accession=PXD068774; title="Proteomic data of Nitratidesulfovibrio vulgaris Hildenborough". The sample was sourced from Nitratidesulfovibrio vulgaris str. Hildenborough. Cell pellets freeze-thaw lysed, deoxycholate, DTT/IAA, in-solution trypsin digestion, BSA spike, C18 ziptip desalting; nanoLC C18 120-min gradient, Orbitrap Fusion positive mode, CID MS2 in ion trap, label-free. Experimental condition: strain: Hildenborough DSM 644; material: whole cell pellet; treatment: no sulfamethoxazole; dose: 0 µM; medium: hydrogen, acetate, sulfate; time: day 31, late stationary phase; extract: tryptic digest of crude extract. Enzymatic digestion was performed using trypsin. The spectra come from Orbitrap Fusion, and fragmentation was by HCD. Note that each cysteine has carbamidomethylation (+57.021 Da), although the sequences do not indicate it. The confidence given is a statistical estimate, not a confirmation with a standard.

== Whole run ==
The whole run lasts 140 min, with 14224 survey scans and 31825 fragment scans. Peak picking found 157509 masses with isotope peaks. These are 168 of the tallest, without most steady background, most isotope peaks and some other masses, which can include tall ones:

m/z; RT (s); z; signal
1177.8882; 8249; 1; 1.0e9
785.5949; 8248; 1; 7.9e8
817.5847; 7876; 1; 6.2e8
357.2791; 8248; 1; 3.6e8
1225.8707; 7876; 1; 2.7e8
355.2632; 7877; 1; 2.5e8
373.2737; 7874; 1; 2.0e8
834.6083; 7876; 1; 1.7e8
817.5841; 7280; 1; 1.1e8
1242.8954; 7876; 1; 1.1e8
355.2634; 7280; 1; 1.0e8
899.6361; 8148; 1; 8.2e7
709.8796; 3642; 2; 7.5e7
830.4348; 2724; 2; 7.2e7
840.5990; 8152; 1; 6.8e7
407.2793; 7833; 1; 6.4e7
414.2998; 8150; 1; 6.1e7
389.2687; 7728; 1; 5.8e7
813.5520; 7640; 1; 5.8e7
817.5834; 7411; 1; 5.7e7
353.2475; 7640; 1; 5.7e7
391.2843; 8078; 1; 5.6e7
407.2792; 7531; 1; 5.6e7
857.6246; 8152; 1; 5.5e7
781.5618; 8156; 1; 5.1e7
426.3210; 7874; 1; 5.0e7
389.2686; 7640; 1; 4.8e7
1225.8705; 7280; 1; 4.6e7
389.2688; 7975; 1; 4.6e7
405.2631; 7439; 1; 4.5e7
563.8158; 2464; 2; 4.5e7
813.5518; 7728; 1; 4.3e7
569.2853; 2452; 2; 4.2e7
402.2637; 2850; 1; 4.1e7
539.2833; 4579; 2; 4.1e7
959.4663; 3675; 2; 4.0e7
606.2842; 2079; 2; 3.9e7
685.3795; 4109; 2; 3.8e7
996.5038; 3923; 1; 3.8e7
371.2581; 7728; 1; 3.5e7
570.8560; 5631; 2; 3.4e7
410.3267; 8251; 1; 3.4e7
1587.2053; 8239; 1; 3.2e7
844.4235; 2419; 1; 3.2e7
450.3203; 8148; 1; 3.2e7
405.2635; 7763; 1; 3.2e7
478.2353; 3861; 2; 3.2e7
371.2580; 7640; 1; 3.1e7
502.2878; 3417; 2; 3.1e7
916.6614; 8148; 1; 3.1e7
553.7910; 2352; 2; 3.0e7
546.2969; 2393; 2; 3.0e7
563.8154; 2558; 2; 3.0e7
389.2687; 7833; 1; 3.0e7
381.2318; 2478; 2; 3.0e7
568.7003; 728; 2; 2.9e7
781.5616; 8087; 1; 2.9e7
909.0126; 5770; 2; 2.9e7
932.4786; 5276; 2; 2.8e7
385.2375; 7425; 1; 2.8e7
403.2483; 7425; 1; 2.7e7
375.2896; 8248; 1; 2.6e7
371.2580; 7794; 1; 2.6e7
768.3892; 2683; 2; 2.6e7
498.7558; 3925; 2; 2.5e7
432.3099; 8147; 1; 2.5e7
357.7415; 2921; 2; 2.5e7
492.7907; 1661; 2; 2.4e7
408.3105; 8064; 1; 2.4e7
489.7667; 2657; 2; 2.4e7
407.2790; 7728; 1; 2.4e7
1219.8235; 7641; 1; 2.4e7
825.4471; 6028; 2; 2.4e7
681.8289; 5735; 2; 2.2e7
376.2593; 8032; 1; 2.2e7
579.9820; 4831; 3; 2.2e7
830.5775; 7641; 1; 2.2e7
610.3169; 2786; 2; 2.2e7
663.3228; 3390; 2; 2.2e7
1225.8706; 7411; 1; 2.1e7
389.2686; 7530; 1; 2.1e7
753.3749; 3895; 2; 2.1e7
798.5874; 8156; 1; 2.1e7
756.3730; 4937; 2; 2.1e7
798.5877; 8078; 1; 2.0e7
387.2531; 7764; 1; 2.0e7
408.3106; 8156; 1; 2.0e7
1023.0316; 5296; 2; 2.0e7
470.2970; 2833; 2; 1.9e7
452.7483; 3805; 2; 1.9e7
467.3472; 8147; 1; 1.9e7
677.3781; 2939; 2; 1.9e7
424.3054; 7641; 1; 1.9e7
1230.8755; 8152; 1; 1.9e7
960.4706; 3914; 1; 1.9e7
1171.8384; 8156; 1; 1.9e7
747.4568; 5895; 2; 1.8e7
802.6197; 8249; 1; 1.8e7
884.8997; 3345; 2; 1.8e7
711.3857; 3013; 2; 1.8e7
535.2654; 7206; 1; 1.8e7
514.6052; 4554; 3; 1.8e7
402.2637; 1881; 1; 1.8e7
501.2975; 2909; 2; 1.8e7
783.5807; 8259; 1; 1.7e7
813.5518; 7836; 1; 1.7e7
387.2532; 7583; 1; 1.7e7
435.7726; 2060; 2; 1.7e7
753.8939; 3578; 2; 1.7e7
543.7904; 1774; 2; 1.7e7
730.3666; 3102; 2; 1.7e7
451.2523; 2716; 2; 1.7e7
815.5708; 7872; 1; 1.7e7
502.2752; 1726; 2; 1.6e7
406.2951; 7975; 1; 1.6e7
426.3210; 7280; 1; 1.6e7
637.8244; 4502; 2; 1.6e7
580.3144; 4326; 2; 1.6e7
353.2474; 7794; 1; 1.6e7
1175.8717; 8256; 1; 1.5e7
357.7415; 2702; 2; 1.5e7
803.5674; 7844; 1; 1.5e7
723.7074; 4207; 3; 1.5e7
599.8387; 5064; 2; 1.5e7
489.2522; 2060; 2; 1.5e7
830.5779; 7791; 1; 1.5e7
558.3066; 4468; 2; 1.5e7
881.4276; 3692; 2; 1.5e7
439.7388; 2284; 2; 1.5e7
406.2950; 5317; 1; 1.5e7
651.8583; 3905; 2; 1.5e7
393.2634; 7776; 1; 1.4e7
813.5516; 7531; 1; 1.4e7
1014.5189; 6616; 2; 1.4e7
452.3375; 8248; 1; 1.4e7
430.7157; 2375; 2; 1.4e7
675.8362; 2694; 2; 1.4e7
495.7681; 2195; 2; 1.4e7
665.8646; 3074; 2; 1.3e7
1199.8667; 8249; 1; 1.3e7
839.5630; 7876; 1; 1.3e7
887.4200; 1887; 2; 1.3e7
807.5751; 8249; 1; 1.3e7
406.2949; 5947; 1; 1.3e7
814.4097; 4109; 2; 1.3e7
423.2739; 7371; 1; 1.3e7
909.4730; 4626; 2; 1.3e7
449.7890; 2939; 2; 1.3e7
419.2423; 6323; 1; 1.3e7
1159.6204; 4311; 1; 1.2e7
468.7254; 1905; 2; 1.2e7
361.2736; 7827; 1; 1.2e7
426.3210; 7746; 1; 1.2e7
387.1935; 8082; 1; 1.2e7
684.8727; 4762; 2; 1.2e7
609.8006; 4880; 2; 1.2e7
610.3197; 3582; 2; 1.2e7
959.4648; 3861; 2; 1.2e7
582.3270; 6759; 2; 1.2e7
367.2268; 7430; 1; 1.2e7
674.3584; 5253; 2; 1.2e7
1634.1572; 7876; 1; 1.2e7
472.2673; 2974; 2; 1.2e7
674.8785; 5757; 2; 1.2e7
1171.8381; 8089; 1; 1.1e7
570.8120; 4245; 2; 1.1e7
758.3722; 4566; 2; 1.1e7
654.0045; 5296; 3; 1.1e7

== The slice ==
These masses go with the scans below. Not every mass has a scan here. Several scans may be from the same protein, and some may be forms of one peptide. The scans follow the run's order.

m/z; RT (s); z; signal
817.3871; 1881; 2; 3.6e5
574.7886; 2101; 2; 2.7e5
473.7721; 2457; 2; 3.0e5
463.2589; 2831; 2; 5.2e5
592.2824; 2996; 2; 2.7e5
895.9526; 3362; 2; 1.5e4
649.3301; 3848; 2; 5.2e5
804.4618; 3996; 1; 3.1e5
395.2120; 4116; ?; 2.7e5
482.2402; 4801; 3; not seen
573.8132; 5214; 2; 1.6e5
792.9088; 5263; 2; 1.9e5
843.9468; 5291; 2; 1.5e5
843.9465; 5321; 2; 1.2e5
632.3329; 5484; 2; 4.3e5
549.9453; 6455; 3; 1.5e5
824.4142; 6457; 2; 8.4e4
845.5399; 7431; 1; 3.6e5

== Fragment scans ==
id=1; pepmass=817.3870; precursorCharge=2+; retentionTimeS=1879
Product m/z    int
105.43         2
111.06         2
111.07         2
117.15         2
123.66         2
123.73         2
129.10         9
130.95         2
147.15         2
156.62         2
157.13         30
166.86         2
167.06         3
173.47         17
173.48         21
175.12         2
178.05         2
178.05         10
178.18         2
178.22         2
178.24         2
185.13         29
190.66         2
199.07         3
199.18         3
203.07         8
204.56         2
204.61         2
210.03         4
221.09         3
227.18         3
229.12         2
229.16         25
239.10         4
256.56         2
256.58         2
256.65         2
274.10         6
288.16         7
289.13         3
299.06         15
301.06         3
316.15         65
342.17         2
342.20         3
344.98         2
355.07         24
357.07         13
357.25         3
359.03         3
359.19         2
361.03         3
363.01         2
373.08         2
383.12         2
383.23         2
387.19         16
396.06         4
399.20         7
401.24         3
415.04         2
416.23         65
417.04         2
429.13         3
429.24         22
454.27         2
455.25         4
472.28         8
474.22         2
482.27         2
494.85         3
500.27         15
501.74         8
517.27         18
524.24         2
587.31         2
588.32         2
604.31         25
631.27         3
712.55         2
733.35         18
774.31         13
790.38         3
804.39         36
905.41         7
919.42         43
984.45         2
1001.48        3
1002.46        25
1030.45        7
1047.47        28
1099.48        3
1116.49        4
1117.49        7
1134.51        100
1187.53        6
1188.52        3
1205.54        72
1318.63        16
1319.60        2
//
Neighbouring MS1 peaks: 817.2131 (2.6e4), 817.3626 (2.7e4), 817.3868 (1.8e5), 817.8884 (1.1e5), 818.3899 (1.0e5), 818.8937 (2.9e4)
Interpretation: SDILASQDAESTPGSR, 0.99
Fragment annotation: 1134.51 -> y11, 1205.54 -> y12, 316.15 -> b3, 416.23 -> y4, 919.42 -> y9, 804.39 -> y8, 157.13 -> int. LA-CO, 185.13 -> int. LA, 1047.47 -> y10, 604.31 -> y6, 429.24 -> b4, 517.27 -> y5, 733.35 -> y7, 1318.63 -> y13, 500.27 -> b5, 472.28 -> a5, 203.07 -> b2, 399.20 -> y4-NH3, 288.16 -> a3, 1187.53 -> y12-H2O, 1116.49 -> y11-H2O, 1188.52 -> y12-NH3, 227.18 -> int. IL, 401.24 -> a4, 199.18 -> int. IL-CO, 342.20 -> int. DIL, 524.24 -> y10++, 587.31 -> b6, 482.27 -> b5-H2O, 229.12 -> int. DI, 175.12 -> y1

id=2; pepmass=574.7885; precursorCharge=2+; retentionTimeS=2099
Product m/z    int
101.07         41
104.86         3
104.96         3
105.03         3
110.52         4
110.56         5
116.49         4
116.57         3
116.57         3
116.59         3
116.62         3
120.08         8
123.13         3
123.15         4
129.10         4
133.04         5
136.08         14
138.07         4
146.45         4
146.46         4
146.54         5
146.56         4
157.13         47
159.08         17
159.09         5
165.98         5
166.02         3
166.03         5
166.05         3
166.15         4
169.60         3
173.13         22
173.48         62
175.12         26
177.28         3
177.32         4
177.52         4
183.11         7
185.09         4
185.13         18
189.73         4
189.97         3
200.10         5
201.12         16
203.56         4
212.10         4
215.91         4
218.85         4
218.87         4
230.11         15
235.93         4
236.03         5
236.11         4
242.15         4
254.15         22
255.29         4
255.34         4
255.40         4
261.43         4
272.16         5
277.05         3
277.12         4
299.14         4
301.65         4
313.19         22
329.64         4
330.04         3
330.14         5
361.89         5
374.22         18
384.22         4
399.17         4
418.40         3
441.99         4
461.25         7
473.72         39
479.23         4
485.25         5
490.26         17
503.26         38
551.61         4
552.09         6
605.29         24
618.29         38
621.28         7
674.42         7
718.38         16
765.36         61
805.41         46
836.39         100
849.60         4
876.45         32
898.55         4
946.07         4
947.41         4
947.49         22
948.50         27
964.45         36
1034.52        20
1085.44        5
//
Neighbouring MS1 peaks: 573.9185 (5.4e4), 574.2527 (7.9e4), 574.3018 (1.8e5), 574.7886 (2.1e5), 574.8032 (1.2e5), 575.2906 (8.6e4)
Interpretation: ALQAFDEAQR, 0.99
Fragment annotation: 836.39 -> y7, 765.36 -> y6, 157.13 -> a2, 101.07 -> imm(Q), 473.72 -> y8-H2O++, 503.26 -> y4, 618.29 -> y5, 964.45 -> y8, 175.12 -> y1, 313.19 -> b3, 374.22 -> y3, 185.13 -> b2, 120.08 -> imm(F), 485.25 -> y4-H2O, 384.22 -> b4
Further peaks fit a co-eluting peptide: LSAASLDVSER [z=2] - 201.12 -> b2, 272.16 -> b3, 490.26 -> y4, 605.29 -> y5, 718.38 -> y6, 805.41 -> y7, 876.45 -> y8, 947.49 -> y9, 1034.52 -> y10

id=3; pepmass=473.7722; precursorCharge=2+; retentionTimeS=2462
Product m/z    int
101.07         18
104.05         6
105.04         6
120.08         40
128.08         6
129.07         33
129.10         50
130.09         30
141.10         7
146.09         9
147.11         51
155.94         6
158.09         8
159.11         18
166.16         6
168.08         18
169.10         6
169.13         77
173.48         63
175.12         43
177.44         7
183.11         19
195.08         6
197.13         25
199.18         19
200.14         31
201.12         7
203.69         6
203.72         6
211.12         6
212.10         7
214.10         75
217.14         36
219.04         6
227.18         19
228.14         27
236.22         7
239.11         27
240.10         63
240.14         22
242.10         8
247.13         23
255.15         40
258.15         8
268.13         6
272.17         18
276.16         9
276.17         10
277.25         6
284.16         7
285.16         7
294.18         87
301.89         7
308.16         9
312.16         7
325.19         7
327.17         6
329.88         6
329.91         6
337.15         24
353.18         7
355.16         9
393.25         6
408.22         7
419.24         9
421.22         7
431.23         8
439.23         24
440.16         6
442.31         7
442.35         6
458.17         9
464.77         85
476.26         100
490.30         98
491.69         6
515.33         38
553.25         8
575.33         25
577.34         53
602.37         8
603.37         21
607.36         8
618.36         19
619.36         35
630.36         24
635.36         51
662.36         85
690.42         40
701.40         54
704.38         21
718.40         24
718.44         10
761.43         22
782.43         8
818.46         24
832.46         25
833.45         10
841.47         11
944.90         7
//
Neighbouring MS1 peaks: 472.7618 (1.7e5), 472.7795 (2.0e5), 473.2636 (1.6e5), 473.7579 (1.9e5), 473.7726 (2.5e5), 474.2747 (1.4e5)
Interpretation: QQLSPVFK, 0.99
Fragment annotation: 490.30 -> y4, 294.18 -> y2, 464.77 -> precursor-H2O++, 240.10 -> b2-NH3, 577.34 -> y5, 147.11 -> y1, 635.36 -> b6-H2O, 129.10 -> y1-H2O, 120.08 -> imm(F), 690.42 -> y6, 130.09 -> y1-NH3, 239.11 -> b2-H2O, 439.23 -> b4-H2O, 101.07 -> a1, 276.17 -> y2-H2O, 782.43 -> b7-H2O, 431.23 -> int. SPVF, 353.18 -> b3-NH3, 284.16 -> int. SPV, 393.25 -> y3

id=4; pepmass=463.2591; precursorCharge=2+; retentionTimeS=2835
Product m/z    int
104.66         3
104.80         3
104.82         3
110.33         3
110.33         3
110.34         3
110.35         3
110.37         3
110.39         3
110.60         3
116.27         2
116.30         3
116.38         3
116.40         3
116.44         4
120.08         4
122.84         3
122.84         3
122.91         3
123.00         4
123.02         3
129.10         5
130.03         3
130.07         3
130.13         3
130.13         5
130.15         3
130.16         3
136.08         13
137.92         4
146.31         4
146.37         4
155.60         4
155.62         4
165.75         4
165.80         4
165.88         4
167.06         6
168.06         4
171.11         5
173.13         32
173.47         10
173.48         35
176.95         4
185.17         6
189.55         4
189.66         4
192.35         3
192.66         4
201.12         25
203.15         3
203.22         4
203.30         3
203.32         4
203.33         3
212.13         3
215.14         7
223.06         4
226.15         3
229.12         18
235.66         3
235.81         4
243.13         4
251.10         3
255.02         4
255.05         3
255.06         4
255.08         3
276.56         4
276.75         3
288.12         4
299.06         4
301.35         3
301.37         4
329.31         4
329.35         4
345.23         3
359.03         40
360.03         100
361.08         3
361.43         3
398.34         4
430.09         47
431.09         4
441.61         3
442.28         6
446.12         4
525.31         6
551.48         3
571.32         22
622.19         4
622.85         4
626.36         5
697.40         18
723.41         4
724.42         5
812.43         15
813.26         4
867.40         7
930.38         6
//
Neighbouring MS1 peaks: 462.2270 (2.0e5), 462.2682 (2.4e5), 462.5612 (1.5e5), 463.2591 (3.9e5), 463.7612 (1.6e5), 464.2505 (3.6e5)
Interpretation: no confident match

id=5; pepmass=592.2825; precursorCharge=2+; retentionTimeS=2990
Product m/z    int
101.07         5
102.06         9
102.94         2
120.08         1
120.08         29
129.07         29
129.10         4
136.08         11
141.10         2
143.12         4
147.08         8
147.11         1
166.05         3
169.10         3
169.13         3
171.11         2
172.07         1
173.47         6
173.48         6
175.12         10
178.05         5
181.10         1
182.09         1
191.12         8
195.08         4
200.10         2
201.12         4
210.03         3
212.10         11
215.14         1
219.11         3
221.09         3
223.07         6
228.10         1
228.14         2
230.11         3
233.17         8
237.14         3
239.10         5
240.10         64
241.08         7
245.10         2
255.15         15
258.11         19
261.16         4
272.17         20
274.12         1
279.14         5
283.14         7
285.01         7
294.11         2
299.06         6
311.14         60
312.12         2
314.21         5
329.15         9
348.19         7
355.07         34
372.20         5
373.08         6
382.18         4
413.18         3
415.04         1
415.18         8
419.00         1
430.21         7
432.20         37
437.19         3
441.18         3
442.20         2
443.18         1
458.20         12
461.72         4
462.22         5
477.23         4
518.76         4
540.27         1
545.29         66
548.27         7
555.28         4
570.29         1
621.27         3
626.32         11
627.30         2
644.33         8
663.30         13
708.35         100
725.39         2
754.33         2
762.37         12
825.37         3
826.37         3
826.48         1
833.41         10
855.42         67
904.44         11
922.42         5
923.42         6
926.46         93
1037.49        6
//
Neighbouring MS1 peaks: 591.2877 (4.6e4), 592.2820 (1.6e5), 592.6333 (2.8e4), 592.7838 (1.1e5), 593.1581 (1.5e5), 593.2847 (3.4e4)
Interpretation: EQAFYLCPR, 0.99
Fragment annotation: 708.35 -> y5, 926.46 -> y7, 855.42 -> y6, 545.29 -> y4, 240.10 -> b2-H2O, 311.14 -> b3-H2O, 432.20 -> y3, 120.08 -> imm(F), 272.17 -> y2, 258.11 -> b2, 255.15 -> y2-NH3, 458.20 -> b4-H2O, 136.08 -> imm(Y), 175.12 -> y1, 329.15 -> b3, 102.06 -> a1, 191.12 -> int. AF-CO, 415.18 -> y3-NH3, 241.08 -> b2-NH3, 1037.49 -> y8-NH3, 101.07 -> imm(Q), 382.18 -> int. AFY, 219.11 -> int. AF, 230.11 -> a2, 621.27 -> b5-H2O, 437.19 -> int. YLC, 312.12 -> b3-NH3, 200.10 -> int. QA, 274.12 -> int. LC

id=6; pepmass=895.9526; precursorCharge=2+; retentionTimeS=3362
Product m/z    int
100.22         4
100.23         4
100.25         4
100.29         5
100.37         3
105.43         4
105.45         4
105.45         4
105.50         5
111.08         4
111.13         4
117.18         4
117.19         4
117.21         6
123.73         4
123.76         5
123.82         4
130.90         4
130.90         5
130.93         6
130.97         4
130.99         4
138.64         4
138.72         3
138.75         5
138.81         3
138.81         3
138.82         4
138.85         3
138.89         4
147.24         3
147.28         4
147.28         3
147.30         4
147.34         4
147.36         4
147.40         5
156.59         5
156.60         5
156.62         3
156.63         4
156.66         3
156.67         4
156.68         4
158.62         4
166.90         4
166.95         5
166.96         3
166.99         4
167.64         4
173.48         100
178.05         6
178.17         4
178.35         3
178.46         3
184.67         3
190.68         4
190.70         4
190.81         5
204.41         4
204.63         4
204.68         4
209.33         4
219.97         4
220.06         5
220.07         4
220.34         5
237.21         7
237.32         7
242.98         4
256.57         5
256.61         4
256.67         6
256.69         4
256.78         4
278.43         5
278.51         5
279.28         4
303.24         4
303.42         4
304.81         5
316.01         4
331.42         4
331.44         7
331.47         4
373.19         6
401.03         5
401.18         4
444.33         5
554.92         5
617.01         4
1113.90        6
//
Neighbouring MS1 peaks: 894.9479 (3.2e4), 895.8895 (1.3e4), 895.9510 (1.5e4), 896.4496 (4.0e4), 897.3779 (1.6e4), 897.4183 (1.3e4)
Interpretation: no confident match

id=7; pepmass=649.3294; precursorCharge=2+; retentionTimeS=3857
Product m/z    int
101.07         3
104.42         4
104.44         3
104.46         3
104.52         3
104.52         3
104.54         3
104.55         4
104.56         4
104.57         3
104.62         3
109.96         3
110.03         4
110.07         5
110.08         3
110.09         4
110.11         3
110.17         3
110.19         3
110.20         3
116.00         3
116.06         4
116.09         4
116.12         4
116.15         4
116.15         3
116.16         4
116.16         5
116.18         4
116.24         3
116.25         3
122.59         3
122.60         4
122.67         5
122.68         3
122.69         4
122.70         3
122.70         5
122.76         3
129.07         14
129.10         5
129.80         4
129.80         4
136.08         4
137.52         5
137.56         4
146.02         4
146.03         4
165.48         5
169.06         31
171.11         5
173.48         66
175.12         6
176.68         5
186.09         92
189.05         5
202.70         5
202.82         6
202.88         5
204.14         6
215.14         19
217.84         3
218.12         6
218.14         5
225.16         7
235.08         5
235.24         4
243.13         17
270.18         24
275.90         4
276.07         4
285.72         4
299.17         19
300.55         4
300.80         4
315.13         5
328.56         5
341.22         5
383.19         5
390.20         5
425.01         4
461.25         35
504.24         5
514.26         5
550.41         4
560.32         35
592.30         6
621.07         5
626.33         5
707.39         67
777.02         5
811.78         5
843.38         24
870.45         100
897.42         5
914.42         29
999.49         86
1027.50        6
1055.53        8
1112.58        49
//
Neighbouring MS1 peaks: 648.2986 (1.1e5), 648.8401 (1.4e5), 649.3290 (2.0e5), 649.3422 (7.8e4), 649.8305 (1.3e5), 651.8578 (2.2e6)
Interpretation: GQLEYFVSQAR, 0.99
Fragment annotation: 870.45 -> y7, 186.09 -> b2, 999.49 -> y8, 707.39 -> y6, 1112.58 -> y9, 461.25 -> y4, 560.32 -> y5, 169.06 -> b2-NH3, 215.14 -> int. LE-CO, 299.17 -> b3, 243.13 -> int. LE, 175.12 -> y1, 136.08 -> imm(Y), 101.07 -> imm(Q)
Further peaks fit a co-eluting peptide: IGVIAGCHVADGK [z=2] - 171.11 -> b2, 204.14 -> y2, 270.18 -> b3, 390.20 -> y4, 626.33 -> y6, 843.38 -> y8, 914.42 -> y9, 1027.50 -> y10

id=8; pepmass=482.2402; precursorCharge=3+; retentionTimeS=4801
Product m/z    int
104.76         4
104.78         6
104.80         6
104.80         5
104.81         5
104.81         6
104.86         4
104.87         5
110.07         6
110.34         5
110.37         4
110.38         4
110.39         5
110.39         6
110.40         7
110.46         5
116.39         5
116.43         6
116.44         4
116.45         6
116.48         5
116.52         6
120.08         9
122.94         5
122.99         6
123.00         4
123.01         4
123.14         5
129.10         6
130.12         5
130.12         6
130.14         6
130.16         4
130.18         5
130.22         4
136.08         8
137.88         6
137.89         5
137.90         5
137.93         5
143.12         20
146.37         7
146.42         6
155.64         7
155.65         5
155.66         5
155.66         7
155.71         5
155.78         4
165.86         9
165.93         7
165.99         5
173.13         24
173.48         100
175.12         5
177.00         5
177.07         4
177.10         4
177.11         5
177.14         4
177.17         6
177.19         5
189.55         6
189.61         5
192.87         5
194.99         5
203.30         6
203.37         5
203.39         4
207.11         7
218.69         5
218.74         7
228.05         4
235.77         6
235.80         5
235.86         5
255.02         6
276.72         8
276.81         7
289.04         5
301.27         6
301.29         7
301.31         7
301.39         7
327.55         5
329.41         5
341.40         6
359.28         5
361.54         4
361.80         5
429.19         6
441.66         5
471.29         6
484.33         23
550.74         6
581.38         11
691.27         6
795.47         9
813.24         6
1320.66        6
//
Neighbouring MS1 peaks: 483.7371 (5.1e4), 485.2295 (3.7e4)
Interpretation: unknown

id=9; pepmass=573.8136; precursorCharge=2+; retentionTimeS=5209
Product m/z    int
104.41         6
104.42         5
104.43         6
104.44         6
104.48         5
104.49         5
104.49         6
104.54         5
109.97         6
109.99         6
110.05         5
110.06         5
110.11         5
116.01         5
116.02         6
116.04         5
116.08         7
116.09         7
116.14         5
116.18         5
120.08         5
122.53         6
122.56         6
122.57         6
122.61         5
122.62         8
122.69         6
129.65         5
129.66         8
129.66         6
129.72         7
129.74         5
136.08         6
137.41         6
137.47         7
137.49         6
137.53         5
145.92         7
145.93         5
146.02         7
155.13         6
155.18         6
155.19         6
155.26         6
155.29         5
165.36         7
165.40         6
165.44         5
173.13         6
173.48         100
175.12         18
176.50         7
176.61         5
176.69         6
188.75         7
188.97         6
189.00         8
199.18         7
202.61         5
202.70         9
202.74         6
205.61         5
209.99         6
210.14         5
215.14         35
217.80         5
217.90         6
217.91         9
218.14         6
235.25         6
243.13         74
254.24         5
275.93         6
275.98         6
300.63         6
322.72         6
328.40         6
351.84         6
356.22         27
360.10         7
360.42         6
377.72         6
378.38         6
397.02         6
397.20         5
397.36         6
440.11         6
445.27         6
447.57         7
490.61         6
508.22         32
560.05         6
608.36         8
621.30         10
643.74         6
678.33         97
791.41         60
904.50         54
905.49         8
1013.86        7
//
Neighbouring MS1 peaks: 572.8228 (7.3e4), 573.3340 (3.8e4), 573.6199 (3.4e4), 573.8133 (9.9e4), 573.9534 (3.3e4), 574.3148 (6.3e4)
Interpretation: LELLGISMDR, 0.99
Fragment annotation: 678.33 -> y6, 243.13 -> b2, 791.41 -> y7, 904.50 -> y8, 215.14 -> a2, 508.22 -> y4, 356.22 -> b3, 175.12 -> y1, 621.30 -> y5

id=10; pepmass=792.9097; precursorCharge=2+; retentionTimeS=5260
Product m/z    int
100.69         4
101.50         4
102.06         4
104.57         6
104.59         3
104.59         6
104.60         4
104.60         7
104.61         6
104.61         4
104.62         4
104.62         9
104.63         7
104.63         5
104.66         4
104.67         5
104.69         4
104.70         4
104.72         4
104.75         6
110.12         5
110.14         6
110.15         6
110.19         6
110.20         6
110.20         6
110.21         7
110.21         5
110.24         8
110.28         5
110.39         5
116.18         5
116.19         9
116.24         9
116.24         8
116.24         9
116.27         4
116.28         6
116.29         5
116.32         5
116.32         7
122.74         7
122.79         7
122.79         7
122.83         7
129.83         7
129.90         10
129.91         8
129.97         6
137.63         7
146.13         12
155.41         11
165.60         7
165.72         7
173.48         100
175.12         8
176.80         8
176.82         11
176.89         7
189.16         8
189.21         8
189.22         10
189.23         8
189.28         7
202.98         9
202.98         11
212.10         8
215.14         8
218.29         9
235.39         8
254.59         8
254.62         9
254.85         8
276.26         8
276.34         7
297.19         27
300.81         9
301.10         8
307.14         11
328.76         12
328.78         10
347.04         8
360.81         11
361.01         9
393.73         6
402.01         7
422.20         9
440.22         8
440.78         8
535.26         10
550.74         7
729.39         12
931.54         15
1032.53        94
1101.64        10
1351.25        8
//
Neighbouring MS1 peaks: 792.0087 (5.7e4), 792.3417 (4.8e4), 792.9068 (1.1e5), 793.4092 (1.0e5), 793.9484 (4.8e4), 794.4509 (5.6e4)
Interpretation: LDGPGLPTLWVECK, 0.40
Fragment annotation: 1032.53 -> y8, 307.14 -> y2, 535.26 -> y4, 422.20 -> b5-H2O, 440.22 -> b5, 102.06 -> imm(E)

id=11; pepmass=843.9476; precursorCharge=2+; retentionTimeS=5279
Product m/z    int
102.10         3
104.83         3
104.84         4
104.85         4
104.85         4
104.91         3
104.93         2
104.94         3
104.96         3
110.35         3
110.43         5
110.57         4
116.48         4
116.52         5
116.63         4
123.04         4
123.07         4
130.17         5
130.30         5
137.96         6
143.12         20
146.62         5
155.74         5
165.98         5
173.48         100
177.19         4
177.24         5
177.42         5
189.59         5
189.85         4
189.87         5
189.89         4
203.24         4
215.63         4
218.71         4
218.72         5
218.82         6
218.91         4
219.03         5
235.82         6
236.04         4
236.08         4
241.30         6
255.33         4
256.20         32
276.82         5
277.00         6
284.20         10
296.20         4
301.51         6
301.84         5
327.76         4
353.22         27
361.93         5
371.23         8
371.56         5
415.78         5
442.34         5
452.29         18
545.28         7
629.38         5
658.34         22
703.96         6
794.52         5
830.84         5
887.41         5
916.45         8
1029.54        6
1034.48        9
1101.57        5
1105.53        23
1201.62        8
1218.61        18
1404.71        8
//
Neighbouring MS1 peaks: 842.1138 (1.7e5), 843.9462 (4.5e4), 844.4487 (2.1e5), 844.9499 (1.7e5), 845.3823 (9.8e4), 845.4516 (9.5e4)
Interpretation: ILCVTALGDDLAAAQR, 0.90
Fragment annotation: 916.45 -> y9, 1201.62 -> y12, 1029.54 -> y10, 629.38 -> y6

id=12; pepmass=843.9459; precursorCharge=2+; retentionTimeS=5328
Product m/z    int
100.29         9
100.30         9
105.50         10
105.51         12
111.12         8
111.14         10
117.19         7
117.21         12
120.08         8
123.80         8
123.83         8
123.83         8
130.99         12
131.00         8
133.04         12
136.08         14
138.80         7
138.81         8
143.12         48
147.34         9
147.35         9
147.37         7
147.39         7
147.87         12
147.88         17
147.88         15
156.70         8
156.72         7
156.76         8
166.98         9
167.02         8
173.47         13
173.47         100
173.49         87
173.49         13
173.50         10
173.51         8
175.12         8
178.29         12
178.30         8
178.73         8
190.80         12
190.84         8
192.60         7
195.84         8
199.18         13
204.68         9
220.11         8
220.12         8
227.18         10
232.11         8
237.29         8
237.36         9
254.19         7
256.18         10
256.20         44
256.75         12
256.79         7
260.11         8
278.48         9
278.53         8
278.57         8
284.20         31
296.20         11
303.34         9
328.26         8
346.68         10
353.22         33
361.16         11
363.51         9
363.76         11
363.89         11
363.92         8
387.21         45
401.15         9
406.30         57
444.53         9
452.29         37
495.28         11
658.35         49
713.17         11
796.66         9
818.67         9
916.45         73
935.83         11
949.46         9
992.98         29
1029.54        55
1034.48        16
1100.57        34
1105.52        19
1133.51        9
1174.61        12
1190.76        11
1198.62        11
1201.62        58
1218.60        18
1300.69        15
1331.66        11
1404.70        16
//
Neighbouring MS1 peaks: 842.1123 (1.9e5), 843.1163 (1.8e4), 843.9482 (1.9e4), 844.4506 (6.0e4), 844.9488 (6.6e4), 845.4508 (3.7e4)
Same precursor as scan 11. The peaks in common include that scan's y9, y10 and y12.
Interpretation: ILCVTALGDDLAAAQR, 0.90
Fragment annotation: 916.45 -> y9, 1201.62 -> y12, 1029.54 -> y10, 387.21 -> b3, 1100.57 -> y11, 1300.69 -> y13, 199.18 -> a2, 133.04 -> imm(C(cam)), 361.16 -> int. CVT, 227.18 -> b2, 175.12 -> y1

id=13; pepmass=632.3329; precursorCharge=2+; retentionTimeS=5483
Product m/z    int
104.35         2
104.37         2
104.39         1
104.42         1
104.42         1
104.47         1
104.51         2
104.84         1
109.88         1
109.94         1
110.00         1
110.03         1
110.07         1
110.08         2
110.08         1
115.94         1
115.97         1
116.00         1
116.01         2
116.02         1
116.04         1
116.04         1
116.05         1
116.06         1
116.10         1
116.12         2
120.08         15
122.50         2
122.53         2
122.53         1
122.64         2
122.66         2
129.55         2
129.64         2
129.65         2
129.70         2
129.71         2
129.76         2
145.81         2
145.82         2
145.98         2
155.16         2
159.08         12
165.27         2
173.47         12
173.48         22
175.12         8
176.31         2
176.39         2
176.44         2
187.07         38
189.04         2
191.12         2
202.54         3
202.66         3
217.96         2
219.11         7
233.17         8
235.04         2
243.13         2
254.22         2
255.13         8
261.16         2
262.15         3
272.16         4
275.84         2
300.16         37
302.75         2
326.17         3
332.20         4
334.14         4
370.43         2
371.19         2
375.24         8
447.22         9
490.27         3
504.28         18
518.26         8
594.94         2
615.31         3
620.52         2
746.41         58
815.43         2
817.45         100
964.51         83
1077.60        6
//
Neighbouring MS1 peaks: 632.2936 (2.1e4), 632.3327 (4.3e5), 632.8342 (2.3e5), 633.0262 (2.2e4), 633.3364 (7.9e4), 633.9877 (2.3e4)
Interpretation: DALFAIEELSR, 0.99
Fragment annotation: 817.45 -> y7, 964.51 -> y8, 746.41 -> y6, 187.07 -> b2, 300.16 -> b3, 504.28 -> y4, 120.08 -> imm(F), 159.08 -> a2, 447.22 -> b4, 518.26 -> b5, 233.17 -> int. LF-CO, 175.12 -> y1, 375.24 -> y3, 219.11 -> int. FA, 1077.60 -> y9, 272.16 -> a3, 332.20 -> int. ALF, 262.15 -> y2, 615.31 -> y5-H2O, 490.27 -> a5, 261.16 -> int. LF, 191.12 -> int. FA-CO, 243.13 -> int. IE

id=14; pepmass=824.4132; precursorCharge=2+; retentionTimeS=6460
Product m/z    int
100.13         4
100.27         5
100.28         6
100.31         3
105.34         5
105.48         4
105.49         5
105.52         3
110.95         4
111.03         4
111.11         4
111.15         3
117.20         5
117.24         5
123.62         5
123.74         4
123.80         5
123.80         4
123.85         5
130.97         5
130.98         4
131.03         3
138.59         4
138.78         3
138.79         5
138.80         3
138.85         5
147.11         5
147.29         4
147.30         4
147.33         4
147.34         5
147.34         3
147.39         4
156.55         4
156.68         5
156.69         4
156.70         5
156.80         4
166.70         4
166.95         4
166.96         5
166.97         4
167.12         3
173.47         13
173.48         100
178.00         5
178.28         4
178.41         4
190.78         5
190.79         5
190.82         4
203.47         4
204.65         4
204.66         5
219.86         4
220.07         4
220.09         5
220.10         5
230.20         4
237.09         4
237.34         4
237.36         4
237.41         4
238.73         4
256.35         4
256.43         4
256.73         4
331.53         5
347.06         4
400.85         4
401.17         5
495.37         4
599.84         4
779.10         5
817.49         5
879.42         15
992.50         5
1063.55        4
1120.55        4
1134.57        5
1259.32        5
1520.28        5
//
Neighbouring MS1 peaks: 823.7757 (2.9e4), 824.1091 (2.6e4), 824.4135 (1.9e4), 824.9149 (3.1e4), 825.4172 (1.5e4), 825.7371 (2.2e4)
Interpretation: LDGDLAAIMLACATGR, 0.90
Fragment annotation: 879.42 -> y8, 992.50 -> y9, 1134.57 -> y11, 401.17 -> b4, 1063.55 -> y10

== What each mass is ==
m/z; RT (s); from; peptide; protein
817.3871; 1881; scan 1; SDILASQDAESTPGSR; Uncharacterized protein (Q72BI6)
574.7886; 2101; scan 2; ALQAFDEAQR; Uncharacterized protein (Q72BI6)
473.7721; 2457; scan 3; QQLSPVFK; Uncharacterized protein (Q72BI6)
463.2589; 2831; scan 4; unknown; -
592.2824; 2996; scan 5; EQAFYLCPR; Uncharacterized protein (Q72BI6)
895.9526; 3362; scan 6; unknown; -
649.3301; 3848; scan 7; GQLEYFVSQAR; Uncharacterized protein (Q72BI6)
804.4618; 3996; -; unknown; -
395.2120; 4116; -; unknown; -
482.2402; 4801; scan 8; unknown; -
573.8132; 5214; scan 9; LELLGISMDR; Uncharacterized protein (Q72BI6)
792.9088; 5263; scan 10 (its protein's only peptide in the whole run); LDGPGLPTLWVECK (only a guess); sfsA, if the peptide is right (rests on one peptide)
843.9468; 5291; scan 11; ILCVTALGDDLAAAQR; purD
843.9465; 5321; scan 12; ILCVTALGDDLAAAQR; purD
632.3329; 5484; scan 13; DALFAIEELSR; Uncharacterized protein (Q72BI6)
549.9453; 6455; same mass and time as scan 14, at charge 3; LDGDLAAIMLACATGR; purD
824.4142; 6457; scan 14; LDGDLAAIMLACATGR; purD
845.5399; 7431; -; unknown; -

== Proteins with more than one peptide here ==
- Scans 1, 2, 3, 5, 7, 9 and 13: 7 peptides of Uncharacterized protein (DVU_1650, Q72BI6). These scans cover residues 19-45, 111-120, 308-336 and 351-359 of its 374 residues.
- Scans 11, 12 and 14: 2 peptides of Phosphoribosylamine--glycine ligase (purD, Q72ET0). These scans cover residues 300-315 and 381-396 of its 424 residues.